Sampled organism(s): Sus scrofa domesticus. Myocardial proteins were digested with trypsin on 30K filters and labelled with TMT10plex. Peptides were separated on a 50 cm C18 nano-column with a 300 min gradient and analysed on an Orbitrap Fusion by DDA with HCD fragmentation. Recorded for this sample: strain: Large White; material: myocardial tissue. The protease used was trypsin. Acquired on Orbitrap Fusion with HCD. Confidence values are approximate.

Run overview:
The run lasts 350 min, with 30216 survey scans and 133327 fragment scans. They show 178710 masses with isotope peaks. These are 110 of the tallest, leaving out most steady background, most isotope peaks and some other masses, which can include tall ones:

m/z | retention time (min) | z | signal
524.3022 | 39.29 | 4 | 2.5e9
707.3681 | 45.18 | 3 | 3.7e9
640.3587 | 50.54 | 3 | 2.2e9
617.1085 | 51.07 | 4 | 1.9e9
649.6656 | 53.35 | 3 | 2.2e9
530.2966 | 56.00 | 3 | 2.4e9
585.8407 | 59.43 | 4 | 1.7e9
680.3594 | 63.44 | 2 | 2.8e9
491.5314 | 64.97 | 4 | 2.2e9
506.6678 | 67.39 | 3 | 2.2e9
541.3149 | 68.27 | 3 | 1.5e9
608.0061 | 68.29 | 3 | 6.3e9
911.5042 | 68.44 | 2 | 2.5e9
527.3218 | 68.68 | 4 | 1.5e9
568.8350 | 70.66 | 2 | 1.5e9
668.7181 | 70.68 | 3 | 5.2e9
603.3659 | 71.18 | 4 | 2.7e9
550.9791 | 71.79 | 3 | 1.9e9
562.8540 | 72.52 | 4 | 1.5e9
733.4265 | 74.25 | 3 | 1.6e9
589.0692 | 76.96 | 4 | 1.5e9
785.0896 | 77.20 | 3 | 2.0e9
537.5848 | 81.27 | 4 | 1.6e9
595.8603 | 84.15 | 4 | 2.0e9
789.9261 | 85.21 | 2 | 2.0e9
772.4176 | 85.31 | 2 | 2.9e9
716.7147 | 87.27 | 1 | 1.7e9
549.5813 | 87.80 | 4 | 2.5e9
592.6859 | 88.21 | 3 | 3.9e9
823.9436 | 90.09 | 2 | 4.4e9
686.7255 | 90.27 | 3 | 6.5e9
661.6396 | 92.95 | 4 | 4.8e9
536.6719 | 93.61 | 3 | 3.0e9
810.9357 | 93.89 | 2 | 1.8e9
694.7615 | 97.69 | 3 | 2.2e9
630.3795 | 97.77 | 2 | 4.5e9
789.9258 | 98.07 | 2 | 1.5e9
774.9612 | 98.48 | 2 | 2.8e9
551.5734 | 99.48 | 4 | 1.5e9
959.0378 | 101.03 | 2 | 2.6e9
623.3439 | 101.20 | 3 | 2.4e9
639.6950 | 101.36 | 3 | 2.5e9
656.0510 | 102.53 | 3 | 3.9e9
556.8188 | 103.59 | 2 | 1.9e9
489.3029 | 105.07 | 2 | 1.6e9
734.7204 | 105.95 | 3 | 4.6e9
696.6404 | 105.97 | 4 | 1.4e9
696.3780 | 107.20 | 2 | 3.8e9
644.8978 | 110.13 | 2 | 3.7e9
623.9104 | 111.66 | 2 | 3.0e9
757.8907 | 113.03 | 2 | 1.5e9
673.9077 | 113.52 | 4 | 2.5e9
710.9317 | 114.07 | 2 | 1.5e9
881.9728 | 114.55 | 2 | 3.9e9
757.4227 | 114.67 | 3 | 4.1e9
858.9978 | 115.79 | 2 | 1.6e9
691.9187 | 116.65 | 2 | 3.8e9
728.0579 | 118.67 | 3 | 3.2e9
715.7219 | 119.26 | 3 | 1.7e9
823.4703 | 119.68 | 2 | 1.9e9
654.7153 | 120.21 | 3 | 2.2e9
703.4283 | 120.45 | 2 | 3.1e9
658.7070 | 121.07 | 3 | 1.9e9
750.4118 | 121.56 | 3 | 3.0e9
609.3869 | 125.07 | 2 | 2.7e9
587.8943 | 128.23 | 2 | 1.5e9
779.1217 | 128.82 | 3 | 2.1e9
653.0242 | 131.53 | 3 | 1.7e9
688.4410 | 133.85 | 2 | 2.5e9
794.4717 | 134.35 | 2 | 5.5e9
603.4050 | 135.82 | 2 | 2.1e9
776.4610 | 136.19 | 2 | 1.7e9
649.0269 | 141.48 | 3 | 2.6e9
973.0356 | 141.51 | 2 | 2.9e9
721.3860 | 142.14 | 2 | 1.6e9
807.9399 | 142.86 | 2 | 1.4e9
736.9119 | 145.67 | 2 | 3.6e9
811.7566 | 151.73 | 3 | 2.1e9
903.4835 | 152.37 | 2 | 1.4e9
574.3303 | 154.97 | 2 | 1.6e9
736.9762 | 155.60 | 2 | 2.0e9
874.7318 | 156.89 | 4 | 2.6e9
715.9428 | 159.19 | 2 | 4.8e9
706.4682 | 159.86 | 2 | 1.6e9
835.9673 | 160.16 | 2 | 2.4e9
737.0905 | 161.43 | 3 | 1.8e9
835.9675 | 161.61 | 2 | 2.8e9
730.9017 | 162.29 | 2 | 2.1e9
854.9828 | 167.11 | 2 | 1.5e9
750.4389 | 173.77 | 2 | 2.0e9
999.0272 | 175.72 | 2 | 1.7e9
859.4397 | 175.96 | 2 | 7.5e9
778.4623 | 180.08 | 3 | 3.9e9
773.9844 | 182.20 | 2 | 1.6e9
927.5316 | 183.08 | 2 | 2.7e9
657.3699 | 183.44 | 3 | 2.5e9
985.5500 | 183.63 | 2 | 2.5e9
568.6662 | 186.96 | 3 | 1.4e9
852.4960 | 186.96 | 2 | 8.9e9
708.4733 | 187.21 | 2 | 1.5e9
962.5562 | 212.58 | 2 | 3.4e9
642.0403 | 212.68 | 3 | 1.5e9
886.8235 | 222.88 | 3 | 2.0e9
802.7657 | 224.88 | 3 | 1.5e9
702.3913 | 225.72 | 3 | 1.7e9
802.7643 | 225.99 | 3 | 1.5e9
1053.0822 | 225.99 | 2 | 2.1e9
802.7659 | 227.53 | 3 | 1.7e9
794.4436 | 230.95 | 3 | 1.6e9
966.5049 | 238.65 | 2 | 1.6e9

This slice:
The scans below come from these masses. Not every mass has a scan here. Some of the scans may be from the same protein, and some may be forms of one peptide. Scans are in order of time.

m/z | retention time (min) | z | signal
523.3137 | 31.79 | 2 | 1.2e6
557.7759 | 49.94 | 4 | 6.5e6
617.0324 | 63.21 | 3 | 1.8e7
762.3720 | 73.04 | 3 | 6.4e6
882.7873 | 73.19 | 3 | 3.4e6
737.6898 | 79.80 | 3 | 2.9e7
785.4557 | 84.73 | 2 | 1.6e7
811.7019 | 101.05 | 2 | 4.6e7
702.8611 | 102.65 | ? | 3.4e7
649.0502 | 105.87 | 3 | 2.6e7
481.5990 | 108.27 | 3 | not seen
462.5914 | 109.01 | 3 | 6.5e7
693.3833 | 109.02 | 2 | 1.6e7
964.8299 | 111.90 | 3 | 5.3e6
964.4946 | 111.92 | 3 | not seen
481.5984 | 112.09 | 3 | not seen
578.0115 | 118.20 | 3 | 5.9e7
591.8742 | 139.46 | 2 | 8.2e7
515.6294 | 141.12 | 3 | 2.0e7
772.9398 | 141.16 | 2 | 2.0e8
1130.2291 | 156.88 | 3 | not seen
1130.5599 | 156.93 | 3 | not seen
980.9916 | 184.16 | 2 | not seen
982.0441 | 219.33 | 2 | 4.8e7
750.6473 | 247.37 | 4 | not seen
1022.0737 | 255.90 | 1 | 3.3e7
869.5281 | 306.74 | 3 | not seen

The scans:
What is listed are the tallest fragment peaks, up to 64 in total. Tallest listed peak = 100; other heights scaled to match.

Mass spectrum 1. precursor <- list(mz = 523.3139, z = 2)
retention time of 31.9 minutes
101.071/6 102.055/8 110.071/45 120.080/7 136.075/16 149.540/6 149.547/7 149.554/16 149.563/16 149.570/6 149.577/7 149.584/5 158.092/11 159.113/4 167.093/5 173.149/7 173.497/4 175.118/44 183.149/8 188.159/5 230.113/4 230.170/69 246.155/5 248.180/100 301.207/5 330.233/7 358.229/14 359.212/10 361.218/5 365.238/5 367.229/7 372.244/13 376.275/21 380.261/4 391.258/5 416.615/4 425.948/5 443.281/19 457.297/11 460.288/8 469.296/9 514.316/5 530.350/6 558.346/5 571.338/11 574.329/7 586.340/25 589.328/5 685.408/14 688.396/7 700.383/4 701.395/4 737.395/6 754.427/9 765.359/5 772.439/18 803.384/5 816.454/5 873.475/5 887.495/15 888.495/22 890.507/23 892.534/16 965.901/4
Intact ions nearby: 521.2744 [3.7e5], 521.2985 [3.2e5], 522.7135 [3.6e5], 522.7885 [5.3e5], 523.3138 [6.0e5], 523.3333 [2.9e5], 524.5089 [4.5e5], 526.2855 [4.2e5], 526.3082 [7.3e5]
Matched peaks: 175.118: y_1 +R, 361.218: y_3 +SV, 460.288: y_4 +V, 589.328: y_5 +E, 688.396: y_6 +V, 358.229: b_1 +[TMT6plex]-Q, 457.297: b_2 +V, 586.340: b_3 +E, 685.408: b_4 +V, 772.439: b_5 +S, 158.092: y_1-NH3, 754.427: b_5-H2O, 330.233: a_1, 558.346: a_3, 101.071: Imm-Q, 102.055: Imm-E, 230.170: tag ion
Proposed peptides: {"[TMT6plex]-QVEVSVR": "99%"}

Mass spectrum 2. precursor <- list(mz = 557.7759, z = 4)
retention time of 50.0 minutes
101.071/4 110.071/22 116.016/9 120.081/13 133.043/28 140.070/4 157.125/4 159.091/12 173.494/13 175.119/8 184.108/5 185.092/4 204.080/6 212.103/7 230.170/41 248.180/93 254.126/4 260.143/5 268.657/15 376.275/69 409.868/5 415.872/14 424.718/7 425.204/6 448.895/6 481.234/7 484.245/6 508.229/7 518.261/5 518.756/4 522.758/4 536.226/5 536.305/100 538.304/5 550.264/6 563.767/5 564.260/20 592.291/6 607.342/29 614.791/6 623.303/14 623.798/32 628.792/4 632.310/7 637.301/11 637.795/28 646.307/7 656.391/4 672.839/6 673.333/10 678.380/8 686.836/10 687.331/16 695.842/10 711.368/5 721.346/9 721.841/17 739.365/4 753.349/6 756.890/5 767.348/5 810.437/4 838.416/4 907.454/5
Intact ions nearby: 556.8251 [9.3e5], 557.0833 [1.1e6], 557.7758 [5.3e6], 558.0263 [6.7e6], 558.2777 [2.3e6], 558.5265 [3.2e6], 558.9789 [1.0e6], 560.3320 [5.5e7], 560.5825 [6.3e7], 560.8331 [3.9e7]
Matched peaks: 376.275: y_1 +K[TMT6plex], 536.305: y_2 +C[Carbamidomethyl], 268.657: y_2++, 607.342: y_3 +A, 678.380: y_4 +A, 838.416: y_5 +C[Carbamidomethyl], 646.307: b_8++, 695.842: b_9++ +V, 260.143: y_2-NH3++, 484.245: b_6-NH3++, 563.767: b_7-H2O++, 564.260: b_7-NH3++, 637.301: b_8-H2O++, 637.795: b_8-NH3++, 686.836: b_9-H2O++, 687.331: b_9-NH3++, 767.348: b_10-NH3++, 101.071: Imm-Q, 110.071: Imm-H, 120.081: Imm-F, 133.043: Imm-C(cam), 159.091: Imm-W, 230.170: tag ion
Proposed peptides: {"[TMT6plex]-QTWHTTC[Carbamidomethyl]FVC[Carbamidomethyl]AAC[Carbamidomethyl]K[TMT6plex]": "90%"}

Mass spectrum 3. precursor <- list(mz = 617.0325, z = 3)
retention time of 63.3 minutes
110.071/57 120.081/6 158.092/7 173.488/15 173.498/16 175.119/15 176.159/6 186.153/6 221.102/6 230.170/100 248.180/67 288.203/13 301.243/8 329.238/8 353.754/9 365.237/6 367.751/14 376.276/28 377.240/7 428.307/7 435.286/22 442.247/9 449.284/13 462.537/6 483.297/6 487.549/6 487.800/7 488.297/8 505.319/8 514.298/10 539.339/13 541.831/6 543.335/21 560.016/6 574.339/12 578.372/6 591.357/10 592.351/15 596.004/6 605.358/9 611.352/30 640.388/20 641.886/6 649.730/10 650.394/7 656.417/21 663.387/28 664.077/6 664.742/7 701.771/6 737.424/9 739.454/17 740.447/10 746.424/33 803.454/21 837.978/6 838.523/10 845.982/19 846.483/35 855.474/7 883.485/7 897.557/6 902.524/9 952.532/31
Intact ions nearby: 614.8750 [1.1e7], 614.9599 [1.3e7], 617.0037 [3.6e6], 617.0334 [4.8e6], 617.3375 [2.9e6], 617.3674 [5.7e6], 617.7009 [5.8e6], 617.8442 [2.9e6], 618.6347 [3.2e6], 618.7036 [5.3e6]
Matched peaks: 376.276: y_1 +K[TMT6plex], 539.339: y_2 +Y, 640.388: y_3 +T, 855.474: y_5 +SQ, 952.532: y_6 +P, 377.240: b_1 +[TMT6plex]-F, 367.751: b_2++ +K[TMT6plex], 897.557: b_3 +Y, 449.284: b_3++, 605.358: b_6++ +PSQ, 611.352: p-NH3+++, 120.081: Imm-F, 230.170: tag ion
Proposed peptides: {"[TMT6plex]-FK[TMT6plex]YPSQTYK[TMT6plex]": "99%"}
Looks chimeric with: [TMT6plex]-VVDLM[Oxidation]VHM[Oxidation]ASK[TMT6plex]E, 3+, precursor 617.00. Ions: 428.307: b_2, 505.319: y_2, 543.335: b_3, 592.351: y_3, 656.417: b_4, 663.387: y_4, 803.454: b_5, 902.524: b_6

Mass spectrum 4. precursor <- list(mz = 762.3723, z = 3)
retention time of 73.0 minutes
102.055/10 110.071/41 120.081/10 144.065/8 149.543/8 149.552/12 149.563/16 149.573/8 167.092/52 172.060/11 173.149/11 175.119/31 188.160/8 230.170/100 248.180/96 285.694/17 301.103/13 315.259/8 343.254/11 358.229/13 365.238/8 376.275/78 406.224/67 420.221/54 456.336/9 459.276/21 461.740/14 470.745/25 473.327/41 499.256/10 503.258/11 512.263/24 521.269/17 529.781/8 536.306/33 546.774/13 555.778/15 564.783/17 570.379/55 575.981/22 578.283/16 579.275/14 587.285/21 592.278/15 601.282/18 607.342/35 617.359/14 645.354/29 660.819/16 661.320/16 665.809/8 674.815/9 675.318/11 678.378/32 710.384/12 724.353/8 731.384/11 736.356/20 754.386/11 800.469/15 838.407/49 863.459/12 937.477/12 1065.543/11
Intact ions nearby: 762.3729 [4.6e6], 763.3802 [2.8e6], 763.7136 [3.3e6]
Relative to scan 2, the neutral mass is about 57.02 Da heavier. Shared peaks include scan 2's y_1, y_2, y_3, y_4 and y_5. Shifted by that mass, divided by the ion's charge: scan 2's b_8++ to 674.815, b_9++ to 724.353.
Matched peaks: 376.275: y_1 +K[TMT6plex], 536.306: y_2 +C[Carbamidomethyl], 607.342: y_3 +A, 678.378: y_4 +A, 838.407: y_5 +C[Carbamidomethyl], 937.477: y_6 +V, 358.229: b_1 +[TMT6plex]-Q, 459.276: b_2 +T, 645.354: b_3 +W, 420.221: b_4++ +H[Carbamidomethyl], 470.745: b_5++ +T, 521.269: b_6++ +T, 601.282: b_7++ +C[Carbamidomethyl], 674.815: b_8++ +F, 724.353: b_9++ +V, 461.740: b_5-H2O++, 512.263: b_6-H2O++, 592.278: b_7-H2O++, 665.809: b_8-H2O++, 617.359: a_3, 110.071: Imm-H, 120.081: Imm-F, 230.170: tag ion, 675.318: b_8++ iso1
Proposed peptides: {"[TMT6plex]-QTWH[Carbamidomethyl]TTC[Carbamidomethyl]FVC[Carbamidomethyl]AAC[Carbamidomethyl]K[TMT6plex]": "90%"}

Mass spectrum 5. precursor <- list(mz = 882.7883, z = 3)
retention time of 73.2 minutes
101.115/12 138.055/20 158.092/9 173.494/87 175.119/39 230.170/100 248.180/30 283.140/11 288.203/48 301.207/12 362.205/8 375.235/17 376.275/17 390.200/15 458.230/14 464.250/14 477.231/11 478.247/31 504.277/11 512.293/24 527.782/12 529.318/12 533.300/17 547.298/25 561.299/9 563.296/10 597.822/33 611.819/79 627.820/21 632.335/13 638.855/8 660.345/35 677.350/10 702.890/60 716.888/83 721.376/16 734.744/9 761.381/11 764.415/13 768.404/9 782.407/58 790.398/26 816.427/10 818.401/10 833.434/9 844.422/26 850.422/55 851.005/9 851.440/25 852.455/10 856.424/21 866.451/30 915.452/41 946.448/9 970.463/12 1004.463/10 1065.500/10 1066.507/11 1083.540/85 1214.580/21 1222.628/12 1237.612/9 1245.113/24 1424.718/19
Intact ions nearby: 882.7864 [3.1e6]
Matched peaks: 175.119: y_1 +R, 375.235: y_3 +TV, 504.277: y_4 +E, 761.381: y_6 +QE, 818.401: y_7 +G, 915.452: y_8 +P, 458.230: y_8++, 1083.540: y_10 +PA, 1214.580: y_11 +M, 1424.718: y_13 +PI, 390.200: b_1 +[TMT6plex]-C[Carbamidomethyl], 477.231: b_2 +S, 547.298: b_5++ +VC[Carbamidomethyl]K[TMT6plex], 1222.628: b_6 +E, 611.819: b_6++, 660.345: b_7++ +P, 716.888: b_8++ +I, 782.407: b_9++ +M, 866.451: b_11++ +PA, 158.092: y_1-NH3, 1066.507: y_10-NH3, 362.205: a_1, 283.140: internal PGQ, 230.170: tag ion
Proposed peptides: {"[TMT6plex]-C[Carbamidomethyl]SVC[Carbamidomethyl]K[TMT6plex]EPIMPAPGQEETVR": "99%"}

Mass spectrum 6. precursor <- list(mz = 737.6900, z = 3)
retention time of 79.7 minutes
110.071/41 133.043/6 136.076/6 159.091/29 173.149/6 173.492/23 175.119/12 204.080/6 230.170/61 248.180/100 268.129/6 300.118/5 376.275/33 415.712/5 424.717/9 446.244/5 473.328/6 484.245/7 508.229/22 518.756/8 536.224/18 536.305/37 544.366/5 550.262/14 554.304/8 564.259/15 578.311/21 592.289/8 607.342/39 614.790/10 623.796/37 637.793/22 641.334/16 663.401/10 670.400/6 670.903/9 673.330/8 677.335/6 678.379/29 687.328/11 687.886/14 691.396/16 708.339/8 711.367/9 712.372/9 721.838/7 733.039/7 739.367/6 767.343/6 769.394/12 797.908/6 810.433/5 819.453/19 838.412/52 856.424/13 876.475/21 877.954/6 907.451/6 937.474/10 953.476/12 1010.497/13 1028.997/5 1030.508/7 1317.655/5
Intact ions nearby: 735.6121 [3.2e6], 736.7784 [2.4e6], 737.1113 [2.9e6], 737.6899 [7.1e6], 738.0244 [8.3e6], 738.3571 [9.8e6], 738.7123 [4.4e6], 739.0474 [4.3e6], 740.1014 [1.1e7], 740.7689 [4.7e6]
Against scan 2, the neutral mass is about 17.03 Da lighter. The peaks in common include that scan's y_1, y_2, y_3, y_4 and y_5. Shifted by that mass, divided by the ion's charge: that scan's b_8++ to 637.793, b_9++ to 687.328.
Matched peaks: 376.275: y_1 +K[TMT6plex], 536.305: y_2 +C[Carbamidomethyl], 607.342: y_3 +A, 678.379: y_4 +A, 838.412: y_5 +C[Carbamidomethyl], 937.474: y_6 +V, 484.245: b_6++, 564.259: b_7++ +C[Carbamidomethyl], 637.793: b_8++ +F, 687.328: b_9++ +V, 767.343: b_10++ +C[Carbamidomethyl], 424.717: b_5-H2O++, 110.071: Imm-H, 133.043: Imm-C(cam), 159.091: Imm-W, 230.170: tag ion
Proposed peptides: {"[TMT6plex]-Q[Ammonia-loss]TWHTTC[Carbamidomethyl]FVC[Carbamidomethyl]AAC[Carbamidomethyl]K[TMT6plex]": "70%"}

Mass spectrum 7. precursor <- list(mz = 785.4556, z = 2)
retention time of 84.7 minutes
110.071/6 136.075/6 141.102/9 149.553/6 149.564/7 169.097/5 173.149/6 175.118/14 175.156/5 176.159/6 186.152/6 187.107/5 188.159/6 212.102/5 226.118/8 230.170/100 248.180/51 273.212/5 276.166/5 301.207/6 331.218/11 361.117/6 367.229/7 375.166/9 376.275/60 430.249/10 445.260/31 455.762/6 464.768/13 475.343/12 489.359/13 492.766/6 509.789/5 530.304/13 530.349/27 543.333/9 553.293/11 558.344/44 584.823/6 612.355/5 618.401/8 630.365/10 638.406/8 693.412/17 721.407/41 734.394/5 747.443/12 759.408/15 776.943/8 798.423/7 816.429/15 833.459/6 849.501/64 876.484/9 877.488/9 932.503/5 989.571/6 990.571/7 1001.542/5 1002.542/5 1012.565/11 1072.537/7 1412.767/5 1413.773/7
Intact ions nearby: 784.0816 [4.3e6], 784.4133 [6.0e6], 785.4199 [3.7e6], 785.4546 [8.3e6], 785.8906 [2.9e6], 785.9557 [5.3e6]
Matched peaks: 376.275: y_1 +K[TMT6plex], 475.343: y_2 +V, 638.406: y_3 +Y, 849.501: y_5 +PN, 1012.565: y_6 +Y, 331.218: b_1 +[TMT6plex]-T, 445.260: b_2 +N, 558.344: b_3 +L, 721.407: b_4 +Y, 932.503: b_6 +PN, 530.349: a_3, 693.412: a_4, 776.943: p-NH3++, 375.166: internal YPN, 136.075: Imm-Y, 230.170: tag ion
Proposed peptides: {"[TMT6plex]-TNLYPNYVK[TMT6plex]": "99%"}

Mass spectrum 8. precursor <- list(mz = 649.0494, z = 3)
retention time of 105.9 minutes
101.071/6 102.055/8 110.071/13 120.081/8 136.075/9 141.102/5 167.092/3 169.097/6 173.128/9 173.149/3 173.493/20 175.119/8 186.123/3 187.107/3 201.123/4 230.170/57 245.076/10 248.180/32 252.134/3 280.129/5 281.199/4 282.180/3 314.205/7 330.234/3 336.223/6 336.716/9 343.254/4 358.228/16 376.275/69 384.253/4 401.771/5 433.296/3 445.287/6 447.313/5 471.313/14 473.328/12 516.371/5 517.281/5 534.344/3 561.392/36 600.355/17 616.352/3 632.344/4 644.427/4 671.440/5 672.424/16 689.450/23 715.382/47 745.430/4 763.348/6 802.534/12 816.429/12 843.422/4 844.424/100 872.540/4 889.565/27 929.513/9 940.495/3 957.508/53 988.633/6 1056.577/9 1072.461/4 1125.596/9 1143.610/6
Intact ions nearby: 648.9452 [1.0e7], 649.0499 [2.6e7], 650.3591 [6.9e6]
Matched peaks: none
Proposed peptides: unknown

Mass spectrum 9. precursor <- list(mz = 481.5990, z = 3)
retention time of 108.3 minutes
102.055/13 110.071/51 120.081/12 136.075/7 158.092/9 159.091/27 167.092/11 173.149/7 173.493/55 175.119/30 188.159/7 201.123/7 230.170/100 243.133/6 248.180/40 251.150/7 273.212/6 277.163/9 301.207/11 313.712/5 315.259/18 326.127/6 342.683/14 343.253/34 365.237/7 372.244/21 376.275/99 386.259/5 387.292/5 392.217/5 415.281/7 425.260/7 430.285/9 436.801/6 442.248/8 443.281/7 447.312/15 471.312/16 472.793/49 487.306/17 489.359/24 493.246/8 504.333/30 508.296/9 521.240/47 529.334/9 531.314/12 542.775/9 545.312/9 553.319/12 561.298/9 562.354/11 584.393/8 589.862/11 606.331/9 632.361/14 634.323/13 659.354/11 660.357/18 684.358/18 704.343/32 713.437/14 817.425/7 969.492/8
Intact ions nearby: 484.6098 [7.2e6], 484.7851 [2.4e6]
Matched peaks: 175.119: y_1 +R, 553.319: y_4 +H[Carbamidomethyl]AL, 277.163: y_4++, 684.358: y_5 +M, 342.683: y_5++, 392.217: y_6++ +V, 969.492: y_8 +GE, 343.253: b_1 +[TMT6plex]-I, 531.314: b_3 +MG, 660.357: b_4 +E, 542.775: b_7++ +VMH[Carbamidomethyl], 158.092: y_1-NH3, 315.259: a_1, 632.361: a_4, 102.055: Imm-E, 110.071: Imm-H, 230.170: tag ion
Proposed peptides: {"[TMT6plex]-IMGEVMH[Carbamidomethyl]ALR": "90%"}

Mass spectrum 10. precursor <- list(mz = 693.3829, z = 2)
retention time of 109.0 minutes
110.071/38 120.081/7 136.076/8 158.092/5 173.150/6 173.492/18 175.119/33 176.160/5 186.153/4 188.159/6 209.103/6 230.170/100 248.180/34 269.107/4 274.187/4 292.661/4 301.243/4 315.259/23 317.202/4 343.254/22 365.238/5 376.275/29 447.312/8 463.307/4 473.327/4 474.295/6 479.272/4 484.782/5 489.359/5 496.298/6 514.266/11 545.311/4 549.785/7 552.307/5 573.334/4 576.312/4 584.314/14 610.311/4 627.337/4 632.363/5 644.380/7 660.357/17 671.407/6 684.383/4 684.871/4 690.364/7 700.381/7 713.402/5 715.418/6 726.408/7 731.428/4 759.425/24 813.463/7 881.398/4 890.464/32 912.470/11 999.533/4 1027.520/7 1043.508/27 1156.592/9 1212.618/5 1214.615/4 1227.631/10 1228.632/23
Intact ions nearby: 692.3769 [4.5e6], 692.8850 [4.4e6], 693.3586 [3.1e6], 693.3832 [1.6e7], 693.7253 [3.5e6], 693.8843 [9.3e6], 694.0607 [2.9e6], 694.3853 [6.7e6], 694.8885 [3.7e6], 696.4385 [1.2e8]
Against scan 9, the neutral mass is about 57.02 Da lighter. The peaks in common include that scan's b_1, b_4 and y_1. Moved by the same mass, divided by the ion's charge: that scan's b_3 to 474.295 (b_2 here), b_7++ to 514.266, y_4 to 496.298, y_5 to 627.337, y_8 to 912.470.
Matched peaks: 175.119: y_1 +R, 496.298: y_4 +HAL, 627.337: y_5 +M, 726.408: y_6 +V, 912.470: y_8 +GE, 1043.508: y_9 +M, 343.254: b_1 +[TMT6plex]-I, 474.295: b_2 +M, 660.357: b_4 +GE, 759.425: b_5 +V, 890.464: b_6 +M, 1027.520: b_7 +H, 514.266: b_7++, 549.785: b_8++ +A, 158.092: y_1-NH3, 479.272: y_4-NH3, 610.311: y_5-NH3, 315.259: a_1, 632.363: a_4, 731.428: a_5, 999.533: a_7, 684.383: p-H2O++, 684.871: p-NH3++, 209.103: internal HA, 269.107: internal MH, 110.071: Imm-H, 230.170: tag ion
Proposed peptides: {"[TMT6plex]-IMGEVMHALR": "99%"}

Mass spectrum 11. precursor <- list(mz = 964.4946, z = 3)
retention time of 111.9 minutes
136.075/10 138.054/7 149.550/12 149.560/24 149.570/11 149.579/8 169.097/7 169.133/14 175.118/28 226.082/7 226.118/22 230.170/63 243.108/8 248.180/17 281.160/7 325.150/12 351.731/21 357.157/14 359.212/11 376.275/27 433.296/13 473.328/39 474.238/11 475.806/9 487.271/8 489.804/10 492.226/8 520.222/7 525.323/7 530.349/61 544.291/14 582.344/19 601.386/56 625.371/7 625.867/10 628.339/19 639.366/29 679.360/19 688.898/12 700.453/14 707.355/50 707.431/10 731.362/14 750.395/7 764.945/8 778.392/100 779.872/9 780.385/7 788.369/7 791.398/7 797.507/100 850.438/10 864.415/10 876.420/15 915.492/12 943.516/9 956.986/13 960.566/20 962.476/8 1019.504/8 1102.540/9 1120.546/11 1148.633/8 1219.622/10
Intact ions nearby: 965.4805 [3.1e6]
Matched peaks: 376.275: y_1 +K[TMT6plex], 473.328: y_2 +P, 530.349: y_3 +G, 601.386: y_4 +A, 700.453: y_5 +V, 797.507: y_6 +P, 960.566: y_7 +Y, 1148.633: y_9 +GM, 359.212: b_1 +[TMT6plex]-E, 487.271: b_2 +Q, 544.291: b_3 +G, 707.355: b_4 +Y, 778.392: b_5 +A, 962.476: b_7 +PS, 1019.504: b_8 +G, 1120.546: b_9 +T, 1219.622: b_10 +V, 956.986: y_17-NH3++, 1102.540: b_9-H2O, 679.360: a_4, 750.395: a_5, 169.097: internal AP, 226.118: internal PAG, 243.108: internal NQ, 357.157: internal PAGM, 520.222: internal PAGMY, 136.075: Imm-Y, 230.170: tag ion
Proposed peptides: {"[TMT6plex]-EQGYAPSGTVNQNPAGMYPVAGPK[TMT6plex]": "99%"}

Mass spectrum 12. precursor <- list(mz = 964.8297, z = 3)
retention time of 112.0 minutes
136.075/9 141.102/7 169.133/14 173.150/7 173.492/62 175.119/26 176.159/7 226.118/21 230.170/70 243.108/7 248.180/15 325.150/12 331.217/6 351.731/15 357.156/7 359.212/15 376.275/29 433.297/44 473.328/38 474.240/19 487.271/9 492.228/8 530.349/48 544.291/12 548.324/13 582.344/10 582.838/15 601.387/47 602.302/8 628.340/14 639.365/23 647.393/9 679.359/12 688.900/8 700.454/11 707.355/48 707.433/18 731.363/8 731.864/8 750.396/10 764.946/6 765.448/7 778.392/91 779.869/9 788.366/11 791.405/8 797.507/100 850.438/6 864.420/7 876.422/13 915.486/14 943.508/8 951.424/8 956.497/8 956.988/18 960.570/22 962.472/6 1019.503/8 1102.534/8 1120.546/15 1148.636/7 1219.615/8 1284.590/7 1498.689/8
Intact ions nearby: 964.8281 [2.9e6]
Matched peaks: 376.275: y_1 +K[TMT6plex], 473.328: y_2 +P, 530.349: y_3 +G, 601.387: y_4 +A, 700.454: y_5 +V, 797.507: y_6 +P, 960.570: y_7 +Y, 1148.636: y_9 +GM, 359.212: b_1 +[TMT6plex]-E, 487.271: b_2 +Q, 544.291: b_3 +G, 707.355: b_4 +Y, 778.392: b_5 +A, 962.472: b_7 +PS, 1019.503: b_8 +G, 1120.546: b_9 +T, 1219.615: b_10 +V, 956.497: y_17-H2O++, 956.988: y_17-NH3++, 1102.534: b_9-H2O, 331.217: a_1, 679.359: a_4, 750.396: a_5, 226.118: internal PAG, 243.108: internal NQ, 357.156: internal PAGM, 136.075: Imm-Y, 230.170: tag ion
Proposed peptides: {"[TMT6plex]-EQGYAPSGTVNQNPAGMYPVAGPK[TMT6plex] with an M+1 precursor": "95%"}

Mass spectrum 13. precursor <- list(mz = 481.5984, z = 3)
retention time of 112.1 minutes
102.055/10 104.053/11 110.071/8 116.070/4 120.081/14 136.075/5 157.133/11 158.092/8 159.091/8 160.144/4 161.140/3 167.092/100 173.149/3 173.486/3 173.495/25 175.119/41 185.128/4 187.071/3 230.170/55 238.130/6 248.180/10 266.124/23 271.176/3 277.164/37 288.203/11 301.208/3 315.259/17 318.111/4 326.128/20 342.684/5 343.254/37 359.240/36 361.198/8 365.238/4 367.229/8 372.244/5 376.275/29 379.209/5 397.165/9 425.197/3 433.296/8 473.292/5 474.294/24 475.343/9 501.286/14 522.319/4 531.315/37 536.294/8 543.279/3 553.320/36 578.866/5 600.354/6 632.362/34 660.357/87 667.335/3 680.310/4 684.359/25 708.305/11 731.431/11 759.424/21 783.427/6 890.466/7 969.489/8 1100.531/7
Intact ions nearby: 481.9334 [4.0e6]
Same precursor as scan 9, but 4 min later. The peaks in common include that scan's b_3, b_4, y_1, y_4, y_4++, y_5, y_5++ and y_8.
Matched peaks: 175.119: y_1 +R, 288.203: y_2 +L, 359.240: y_3 +A, 553.320: y_4 +H[Carbamidomethyl], 277.164: y_4++, 684.359: y_5 +M, 342.684: y_5++, 783.427: y_6 +V, 969.489: y_8 +GE, 1100.531: y_9 +M, 343.254: b_1 +[TMT6plex]-I, 474.294: b_2 +M, 531.315: b_3 +G, 660.357: b_4 +E, 759.424: b_5 +V, 890.466: b_6 +M, 158.092: y_1-NH3, 271.176: y_2-NH3, 536.294: y_4-NH3, 667.335: y_5-NH3, 315.259: a_1, 632.362: a_4, 731.431: a_5, 157.133: internal AL-CO, 185.128: internal AL, 187.071: internal GE, 238.130: internal H[Carbamidomethyl]A-CO, 266.124: internal H[Carbamidomethyl]A, 318.111: internal MGE, 326.128: internal MH[Carbamidomethyl], 379.209: internal H[Carbamidomethyl]AL, 397.165: internal MH[Carbamidomethyl]A, 425.197: internal VMH[Carbamidomethyl], 102.055: Imm-E, 104.053: Imm-M, 110.071: Imm-H, 230.170: tag ion
Proposed peptides: {"[TMT6plex]-IMGEVMH[Carbamidomethyl]ALR": "90%"}

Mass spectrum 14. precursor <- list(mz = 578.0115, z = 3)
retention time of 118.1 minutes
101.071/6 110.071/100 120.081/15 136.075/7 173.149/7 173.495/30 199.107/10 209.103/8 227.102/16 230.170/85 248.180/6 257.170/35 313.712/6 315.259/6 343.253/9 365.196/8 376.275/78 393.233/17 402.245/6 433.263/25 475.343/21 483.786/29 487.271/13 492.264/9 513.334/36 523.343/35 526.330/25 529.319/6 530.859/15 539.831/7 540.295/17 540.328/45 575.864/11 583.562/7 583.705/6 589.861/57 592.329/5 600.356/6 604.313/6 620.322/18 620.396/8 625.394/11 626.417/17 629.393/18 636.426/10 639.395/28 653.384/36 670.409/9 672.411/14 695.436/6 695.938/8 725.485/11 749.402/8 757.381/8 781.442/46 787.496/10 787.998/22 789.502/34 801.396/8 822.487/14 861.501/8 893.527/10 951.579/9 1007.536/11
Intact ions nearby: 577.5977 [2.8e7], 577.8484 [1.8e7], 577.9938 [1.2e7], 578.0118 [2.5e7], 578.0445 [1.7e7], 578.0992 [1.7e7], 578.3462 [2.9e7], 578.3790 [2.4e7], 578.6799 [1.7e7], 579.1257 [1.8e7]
Matched peaks: 376.275: y_1 +K[TMT6plex], 513.334: y_2 +H, 257.170: y_2++, 626.417: y_3 +L, 313.712: y_3++, 725.485: y_4 +V, 951.579: y_6 +PE, 540.328: y_7++ +Q, 393.233: b_1 +[TMT6plex]-Y, 653.384: b_3 +FL, 781.442: b_4 +Q, 1007.536: b_6 +PE, 625.394: a_3, 199.107: internal PE-CO, 227.102: internal PE, 101.071: Imm-Q, 110.071: Imm-H, 120.081: Imm-F, 136.075: Imm-Y, 230.170: tag ion
Proposed peptides: {"[TMT6plex]-YFLQPEVLHK[TMT6plex]": "99%"}

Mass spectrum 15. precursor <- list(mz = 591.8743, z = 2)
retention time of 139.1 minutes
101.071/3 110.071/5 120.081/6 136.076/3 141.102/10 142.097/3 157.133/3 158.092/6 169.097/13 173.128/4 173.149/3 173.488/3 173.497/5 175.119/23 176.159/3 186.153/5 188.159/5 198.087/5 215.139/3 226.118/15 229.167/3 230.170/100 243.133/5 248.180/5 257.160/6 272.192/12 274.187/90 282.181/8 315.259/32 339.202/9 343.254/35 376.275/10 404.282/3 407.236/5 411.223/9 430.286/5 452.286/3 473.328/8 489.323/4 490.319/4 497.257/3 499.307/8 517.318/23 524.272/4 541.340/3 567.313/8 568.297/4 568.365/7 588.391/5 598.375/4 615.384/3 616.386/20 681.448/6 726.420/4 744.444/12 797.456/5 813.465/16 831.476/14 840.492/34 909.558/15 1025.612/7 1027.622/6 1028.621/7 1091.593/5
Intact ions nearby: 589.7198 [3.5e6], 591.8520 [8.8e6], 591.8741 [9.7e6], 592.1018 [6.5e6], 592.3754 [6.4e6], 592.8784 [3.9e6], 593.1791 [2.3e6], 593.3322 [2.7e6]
Matched peaks: 175.119: y_1 +R, 274.187: y_2 +V, 615.384: y_5 +LLD, 840.492: y_7 +PQ, 343.254: b_1 +[TMT6plex]-I, 568.365: b_3 +PQ, 681.448: b_4 +L, 909.558: b_6 +LD, 158.092: y_1-NH3, 257.160: y_2-NH3, 726.420: y_6-NH3, 315.259: a_1, 339.202: internal PQL, 452.286: internal PQLL, 567.313: internal PQLLD, 101.071: Imm-Q, 230.170: tag ion
Proposed peptides: {"[TMT6plex]-IPQLLDVR": "98%"}

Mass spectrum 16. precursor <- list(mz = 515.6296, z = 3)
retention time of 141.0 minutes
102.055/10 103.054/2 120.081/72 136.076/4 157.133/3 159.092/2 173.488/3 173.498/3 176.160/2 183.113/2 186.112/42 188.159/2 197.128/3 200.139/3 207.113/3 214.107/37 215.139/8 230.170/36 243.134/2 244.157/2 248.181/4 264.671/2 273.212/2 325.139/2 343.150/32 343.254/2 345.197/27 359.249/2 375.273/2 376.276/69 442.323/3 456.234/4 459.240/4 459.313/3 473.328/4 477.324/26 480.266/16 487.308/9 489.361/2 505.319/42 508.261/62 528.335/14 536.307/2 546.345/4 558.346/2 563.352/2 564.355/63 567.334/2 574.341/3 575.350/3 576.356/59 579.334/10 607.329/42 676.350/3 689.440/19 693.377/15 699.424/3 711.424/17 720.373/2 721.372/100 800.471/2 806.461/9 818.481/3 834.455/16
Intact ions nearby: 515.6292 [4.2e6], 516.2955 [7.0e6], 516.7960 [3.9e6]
Matched peaks: 376.276: y_1 +K[TMT6plex], 477.324: y_2 +T, 564.355: y_3 +S, 711.424: y_4 +F, 345.197: b_1 +[TMT6plex]-D, 508.261: b_2 +Y, 607.329: b_3 +V, 721.372: b_4 +N, 834.455: b_5 +L, 359.249: y_1-NH3, 459.313: y_2-H2O, 546.345: y_3-H2O, 480.266: a_2, 579.334: a_3, 693.377: a_4, 806.461: a_5, 120.081: Imm-F, 136.076: Imm-Y, 230.170: tag ion
Proposed peptides: {"[TMT6plex]-DYVNLFSTK[TMT6plex]": "99%"}

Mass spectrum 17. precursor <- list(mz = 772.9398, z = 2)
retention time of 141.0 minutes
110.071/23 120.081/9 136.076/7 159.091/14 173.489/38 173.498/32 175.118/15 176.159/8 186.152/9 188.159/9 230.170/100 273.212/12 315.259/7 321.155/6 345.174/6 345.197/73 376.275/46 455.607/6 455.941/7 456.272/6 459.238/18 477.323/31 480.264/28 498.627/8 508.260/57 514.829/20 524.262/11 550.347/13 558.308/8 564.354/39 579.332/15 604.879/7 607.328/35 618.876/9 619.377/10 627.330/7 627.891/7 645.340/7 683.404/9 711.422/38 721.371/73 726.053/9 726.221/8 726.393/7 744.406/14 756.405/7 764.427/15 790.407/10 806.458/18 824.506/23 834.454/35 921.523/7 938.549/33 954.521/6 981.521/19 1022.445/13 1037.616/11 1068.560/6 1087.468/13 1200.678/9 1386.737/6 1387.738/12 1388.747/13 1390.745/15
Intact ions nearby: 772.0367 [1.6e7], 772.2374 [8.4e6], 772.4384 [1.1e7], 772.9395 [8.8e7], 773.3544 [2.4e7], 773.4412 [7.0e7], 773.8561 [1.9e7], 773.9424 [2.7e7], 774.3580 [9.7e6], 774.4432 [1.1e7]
The same neutral mass as scan 16, at another charge and at about the same time. The peaks in common include that scan's b_2, b_3, b_4, b_5, y_1, y_2, y_3 and y_4.
Matched peaks: 376.275: y_1 +K[TMT6plex], 477.323: y_2 +T, 564.354: y_3 +S, 711.422: y_4 +F, 824.506: y_5 +L, 938.549: y_6 +N, 1037.616: y_7 +V, 1200.678: y_8 +Y, 345.197: b_1 +[TMT6plex]-D, 508.260: b_2 +Y, 607.328: b_3 +V, 721.371: b_4 +N, 834.454: b_5 +L, 981.521: b_6 +F, 1068.560: b_7 +S, 921.523: y_6-NH3, 480.264: a_2, 579.332: a_3, 806.458: a_5, 764.427: p-NH3++, 120.081: Imm-F, 136.076: Imm-Y, 230.170: tag ion
Proposed peptides: {"[TMT6plex]-DYVNLFSTK[TMT6plex]": "99%"}

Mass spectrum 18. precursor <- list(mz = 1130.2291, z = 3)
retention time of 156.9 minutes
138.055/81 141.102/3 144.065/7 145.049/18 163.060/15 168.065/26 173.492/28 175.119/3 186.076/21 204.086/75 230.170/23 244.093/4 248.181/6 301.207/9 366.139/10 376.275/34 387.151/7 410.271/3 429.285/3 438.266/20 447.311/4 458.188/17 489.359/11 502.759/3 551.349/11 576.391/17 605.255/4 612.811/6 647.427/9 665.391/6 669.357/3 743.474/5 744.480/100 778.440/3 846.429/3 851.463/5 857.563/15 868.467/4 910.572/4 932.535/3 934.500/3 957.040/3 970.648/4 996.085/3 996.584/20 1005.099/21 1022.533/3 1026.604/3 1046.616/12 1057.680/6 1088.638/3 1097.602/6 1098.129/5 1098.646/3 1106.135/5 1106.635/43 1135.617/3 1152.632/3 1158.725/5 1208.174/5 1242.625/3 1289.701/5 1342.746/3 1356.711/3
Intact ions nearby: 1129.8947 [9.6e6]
Matched peaks: 376.275: y_1 +K[TMT6plex], 489.359: y_2 +I, 576.391: y_3 +S, 647.427: y_4 +A, 744.480: y_5 +P, 857.563: y_6 +L, 429.285: y_6++, 970.648: y_7 +L, 1057.680: y_8 +S, 1158.725: y_9 +T, 301.207: b_1 +[TMT6plex]-A, 438.266: b_2 +H, 551.349: b_3 +L, 665.391: b_4 +N, 851.463: b_5 +W, 1152.632: b_8 +TSL, 934.500: b_6-H2O, 1135.617: b_8-NH3, 410.271: a_2, 138.055: oxonium HexNAc fragment, 144.065: oxonium HexNAc fragment, 168.065: oxonium HexNAc-2H2O, 186.076: oxonium HexNAc-H2O, 204.086: oxonium HexNAc, 366.139: oxonium HexHexNAc, 1005.099: Y0++, 1106.635: Y1++, 1208.174: Y2++, 230.170: tag ion
Proposed peptides: {"[TMT6plex]-AHLN[Glycan:HexNAc2Hex6]WTSLLPASIK[TMT6plex] with an M+1 precursor": "90%"}

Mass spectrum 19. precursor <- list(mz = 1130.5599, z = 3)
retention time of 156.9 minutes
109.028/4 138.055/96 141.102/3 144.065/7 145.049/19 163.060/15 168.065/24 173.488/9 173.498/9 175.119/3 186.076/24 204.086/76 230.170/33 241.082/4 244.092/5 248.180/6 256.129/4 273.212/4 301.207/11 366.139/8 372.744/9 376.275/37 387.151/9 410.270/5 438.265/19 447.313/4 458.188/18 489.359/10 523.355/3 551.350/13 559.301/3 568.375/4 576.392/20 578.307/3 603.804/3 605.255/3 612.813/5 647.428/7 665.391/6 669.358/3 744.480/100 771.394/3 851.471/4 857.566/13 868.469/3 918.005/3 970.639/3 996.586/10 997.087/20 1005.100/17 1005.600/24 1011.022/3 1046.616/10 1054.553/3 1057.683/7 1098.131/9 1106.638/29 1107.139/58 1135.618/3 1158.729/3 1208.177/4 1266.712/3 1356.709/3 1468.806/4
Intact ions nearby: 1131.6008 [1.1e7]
Matched peaks: 376.275: y_1 +K[TMT6plex], 489.359: y_2 +I, 576.392: y_3 +S, 647.428: y_4 +A, 744.480: y_5 +P, 372.744: y_5++, 857.566: y_6 +L, 1057.683: y_8 +SL, 1158.729: y_9 +T, 301.207: b_1 +[TMT6plex]-A, 438.265: b_2 +H, 551.350: b_3 +L, 665.391: b_4 +N, 851.471: b_5 +W, 1135.618: b_8-NH3, 273.212: a_1, 410.270: a_2, 523.355: a_3, 138.055: oxonium HexNAc fragment, 144.065: oxonium HexNAc fragment, 168.065: oxonium HexNAc-2H2O, 186.076: oxonium HexNAc-H2O, 204.086: oxonium HexNAc, 366.139: oxonium HexHexNAc, 1005.100: Y0++, 1106.638: Y1++, 1208.177: Y2++, 256.129: internal PAS, 230.170: tag ion, 1005.600: Y0++ iso1, 1107.139: Y1++ iso1
Proposed peptides: {"[TMT6plex]-AHLN[Glycan:HexNAc2Hex6]WTSLLPASIK[TMT6plex] with an M+2 precursor": "90%"}

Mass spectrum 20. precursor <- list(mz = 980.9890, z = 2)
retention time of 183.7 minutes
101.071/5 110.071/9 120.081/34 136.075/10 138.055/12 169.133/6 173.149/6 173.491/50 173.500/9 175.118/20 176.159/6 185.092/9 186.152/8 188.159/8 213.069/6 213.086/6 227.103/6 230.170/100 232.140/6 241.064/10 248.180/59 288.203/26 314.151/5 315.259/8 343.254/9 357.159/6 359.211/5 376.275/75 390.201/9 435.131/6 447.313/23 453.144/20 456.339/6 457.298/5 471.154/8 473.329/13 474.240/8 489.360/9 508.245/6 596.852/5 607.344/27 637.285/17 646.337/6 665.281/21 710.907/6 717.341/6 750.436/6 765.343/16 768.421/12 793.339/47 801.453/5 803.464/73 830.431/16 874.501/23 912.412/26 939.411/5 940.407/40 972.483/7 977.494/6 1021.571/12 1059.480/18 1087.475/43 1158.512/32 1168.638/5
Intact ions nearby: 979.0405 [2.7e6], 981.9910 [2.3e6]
Matched peaks: none
Proposed peptides: not identified

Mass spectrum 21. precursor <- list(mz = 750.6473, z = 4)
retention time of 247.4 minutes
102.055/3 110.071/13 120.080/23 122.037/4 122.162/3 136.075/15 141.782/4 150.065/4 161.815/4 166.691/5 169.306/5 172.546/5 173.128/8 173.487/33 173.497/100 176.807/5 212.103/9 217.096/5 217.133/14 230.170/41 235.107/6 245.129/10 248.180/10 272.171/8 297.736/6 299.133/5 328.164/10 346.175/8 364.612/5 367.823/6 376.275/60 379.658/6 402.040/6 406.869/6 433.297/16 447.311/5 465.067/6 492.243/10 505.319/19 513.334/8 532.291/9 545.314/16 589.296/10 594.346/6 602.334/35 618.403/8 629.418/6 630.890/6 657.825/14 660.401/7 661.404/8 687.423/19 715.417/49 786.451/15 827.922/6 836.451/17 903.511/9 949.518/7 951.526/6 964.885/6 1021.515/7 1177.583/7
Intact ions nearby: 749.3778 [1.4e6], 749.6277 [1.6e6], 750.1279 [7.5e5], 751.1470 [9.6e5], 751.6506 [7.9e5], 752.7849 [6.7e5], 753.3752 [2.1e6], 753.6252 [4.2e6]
Matched peaks: 376.275: y_1 +K[TMT6plex], 513.334: y_2 +H, 660.401: y_3 +F, 1177.583: y_7, 589.296: y_7++, 657.825: y_8++ +H, 827.922: y_12++, 545.314: b_3 +[TMT6plex]-SLD, 602.334: b_4 +G, 715.417: b_5 +I, 687.423: a_5, 328.164: internal PFT-H2O, 346.175: internal PFT, 102.055: Imm-E, 110.071: Imm-H, 120.080: Imm-F, 230.170: tag ion
Proposed peptides: {"[TMT6plex]-SLDGIPFTVDAGGLIHC[Carbamidomethyl]IEDFHK[TMT6plex]": "90%"}

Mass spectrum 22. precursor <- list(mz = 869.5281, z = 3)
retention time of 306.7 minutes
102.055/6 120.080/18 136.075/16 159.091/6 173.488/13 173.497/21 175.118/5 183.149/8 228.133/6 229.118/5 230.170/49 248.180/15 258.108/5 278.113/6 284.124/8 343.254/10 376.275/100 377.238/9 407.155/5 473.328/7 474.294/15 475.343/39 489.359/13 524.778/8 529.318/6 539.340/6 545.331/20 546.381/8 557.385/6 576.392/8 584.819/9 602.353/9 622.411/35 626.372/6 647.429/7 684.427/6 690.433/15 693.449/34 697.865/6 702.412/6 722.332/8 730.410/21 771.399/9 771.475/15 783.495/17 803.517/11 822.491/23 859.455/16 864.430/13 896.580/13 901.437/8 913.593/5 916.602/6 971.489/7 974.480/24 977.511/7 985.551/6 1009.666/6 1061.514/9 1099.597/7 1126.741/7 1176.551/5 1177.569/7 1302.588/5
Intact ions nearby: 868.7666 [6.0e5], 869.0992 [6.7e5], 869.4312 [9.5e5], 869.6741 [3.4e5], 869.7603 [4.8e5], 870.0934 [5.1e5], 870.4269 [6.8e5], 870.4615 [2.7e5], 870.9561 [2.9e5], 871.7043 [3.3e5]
Matched peaks: 376.275: y_1 +K[TMT6plex], 489.359: y_2 +I, 576.392: y_3 +S, 690.433: y_4 +N, 803.517: y_5 +I, 916.602: y_6 +L, 1126.741: y_8 +PL, 377.238: b_1 +[TMT6plex]-F, 474.294: b_2 +P, 684.427: b_4 +PL, 783.495: b_5 +V, 896.580: b_6 +L, 1009.666: b_7 +I, 102.055: Imm-E, 120.080: Imm-F, 230.170: tag ion
Proposed peptides: {"[TMT6plex]-FPPLVLINENNPLLINSIK[TMT6plex]": "99%"}
Looks chimeric with: [TMT6plex]-LMAGQEDSNGC[Carbamidomethyl]INYEAFVK[TMT6plex], 3+, precursor 868.76. Ions: 475.343: y_2, 545.331: b_3, 602.353: b_4, 622.411: y_3, 693.449: y_4, 730.410: b_5, 822.491: y_5, 859.455: b_6, 974.480: b_7, 985.551: y_6, 1061.514: b_8, 1099.597: y_7

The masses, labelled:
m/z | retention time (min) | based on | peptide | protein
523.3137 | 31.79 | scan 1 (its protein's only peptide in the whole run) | [TMT6plex]-QVEVSVR | HGS (rests on one peptide)
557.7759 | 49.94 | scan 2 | [TMT6plex]-QTWHTTC[Carbamidomethyl]FVC[Carbamidomethyl]AAC[Carbamidomethyl]K[TMT6plex] | LIM domain binding 3 (A0A4X1VGV3)
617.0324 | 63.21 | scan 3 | [TMT6plex]-FK[TMT6plex]YPSQTYK[TMT6plex] | MT-ND5
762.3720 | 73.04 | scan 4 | [TMT6plex]-QTWH[Carbamidomethyl]TTC[Carbamidomethyl]FVC[Carbamidomethyl]AAC[Carbamidomethyl]K[TMT6plex] | LIM domain binding 3 (A0A4X1VGV3)
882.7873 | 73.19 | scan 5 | [TMT6plex]-C[Carbamidomethyl]SVC[Carbamidomethyl]K[TMT6plex]EPIMPAPGQEETVR | LPP
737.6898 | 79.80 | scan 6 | [TMT6plex]-Q[Ammonia-loss]TWHTTC[Carbamidomethyl]FVC[Carbamidomethyl]AAC[Carbamidomethyl]K[TMT6plex] (uncertain) | LIM domain binding 3 (A0A4X1VGV3), if the peptide is right
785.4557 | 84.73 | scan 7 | [TMT6plex]-TNLYPNYVK[TMT6plex] | MT-ND5
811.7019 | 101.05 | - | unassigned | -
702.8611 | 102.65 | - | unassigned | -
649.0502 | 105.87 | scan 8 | unassigned | -
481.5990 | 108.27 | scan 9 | [TMT6plex]-IMGEVMH[Carbamidomethyl]ALR | LIM domain binding 3 (A0A4X1VGV3)
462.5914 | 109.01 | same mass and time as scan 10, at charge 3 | [TMT6plex]-IMGEVMHALR | LIM domain binding 3 (A0A4X1VGV3)
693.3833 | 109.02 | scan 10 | [TMT6plex]-IMGEVMHALR | LIM domain binding 3 (A0A4X1VGV3)
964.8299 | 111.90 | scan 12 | [TMT6plex]-EQGYAPSGTVNQNPAGMYPVAGPK[TMT6plex] with an M+1 precursor | LPP
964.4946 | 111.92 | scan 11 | [TMT6plex]-EQGYAPSGTVNQNPAGMYPVAGPK[TMT6plex] | LPP
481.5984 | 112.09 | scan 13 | [TMT6plex]-IMGEVMH[Carbamidomethyl]ALR | LIM domain binding 3 (A0A4X1VGV3)
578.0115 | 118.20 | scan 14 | [TMT6plex]-YFLQPEVLHK[TMT6plex] | Neutral cholesterol ester hydrolase 1 (A0A8D1XYH7)
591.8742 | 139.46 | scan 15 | [TMT6plex]-IPQLLDVR | Neutral cholesterol ester hydrolase 1 (A0A8D1XYH7)
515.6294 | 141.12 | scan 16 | [TMT6plex]-DYVNLFSTK[TMT6plex] | LIM domain binding 3 (A0A4X1VGV3)
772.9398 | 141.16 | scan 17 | [TMT6plex]-DYVNLFSTK[TMT6plex] | LIM domain binding 3 (A0A4X1VGV3)
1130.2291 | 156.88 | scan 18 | [TMT6plex]-AHLN[Glycan:HexNAc2Hex6]WTSLLPASIK[TMT6plex] with an M+1 precursor | Neutral cholesterol ester hydrolase 1 (A0A8D1XYH7)
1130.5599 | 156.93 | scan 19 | [TMT6plex]-AHLN[Glycan:HexNAc2Hex6]WTSLLPASIK[TMT6plex] with an M+2 precursor | Neutral cholesterol ester hydrolase 1 (A0A8D1XYH7)
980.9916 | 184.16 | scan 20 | unassigned | -
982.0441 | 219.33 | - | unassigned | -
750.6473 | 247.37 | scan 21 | [TMT6plex]-SLDGIPFTVDAGGLIHC[Carbamidomethyl]IEDFHK[TMT6plex] | LPP
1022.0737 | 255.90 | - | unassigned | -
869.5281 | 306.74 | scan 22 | [TMT6plex]-FPPLVLINENNPLLINSIK[TMT6plex] | MT-ND5

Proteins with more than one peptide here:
- Scans 2, 4, 9, 10, 13, 16 and 17: 3 peptides of LIM domain binding 3 (A0A4X1VGV3). These scans cover residues 603-626 and 646-654 of its 713 residues. Scan 6 may belong here too.
- Scans 3, 7 and 22: 3 peptides of NADH-ubiquinone oxidoreductase chain 5 (MT-ND5, Q9TDR1). These scans cover residues 29-37, 437-455 and 513-521 of its 606 residues.
- Scans 5, 11, 12 and 21: 3 peptides of Zyxin (LPP, I3LUY1). These scans cover residues 332-355, 511-533 and 539-557 of its 675 residues.
- Scans 14, 15, 18 and 19: 3 peptides of Neutral cholesterol ester hydrolase 1 (A0A8D1XYH7). These scans cover residues 168-177, 284-297 and 316-323 of its 408 residues.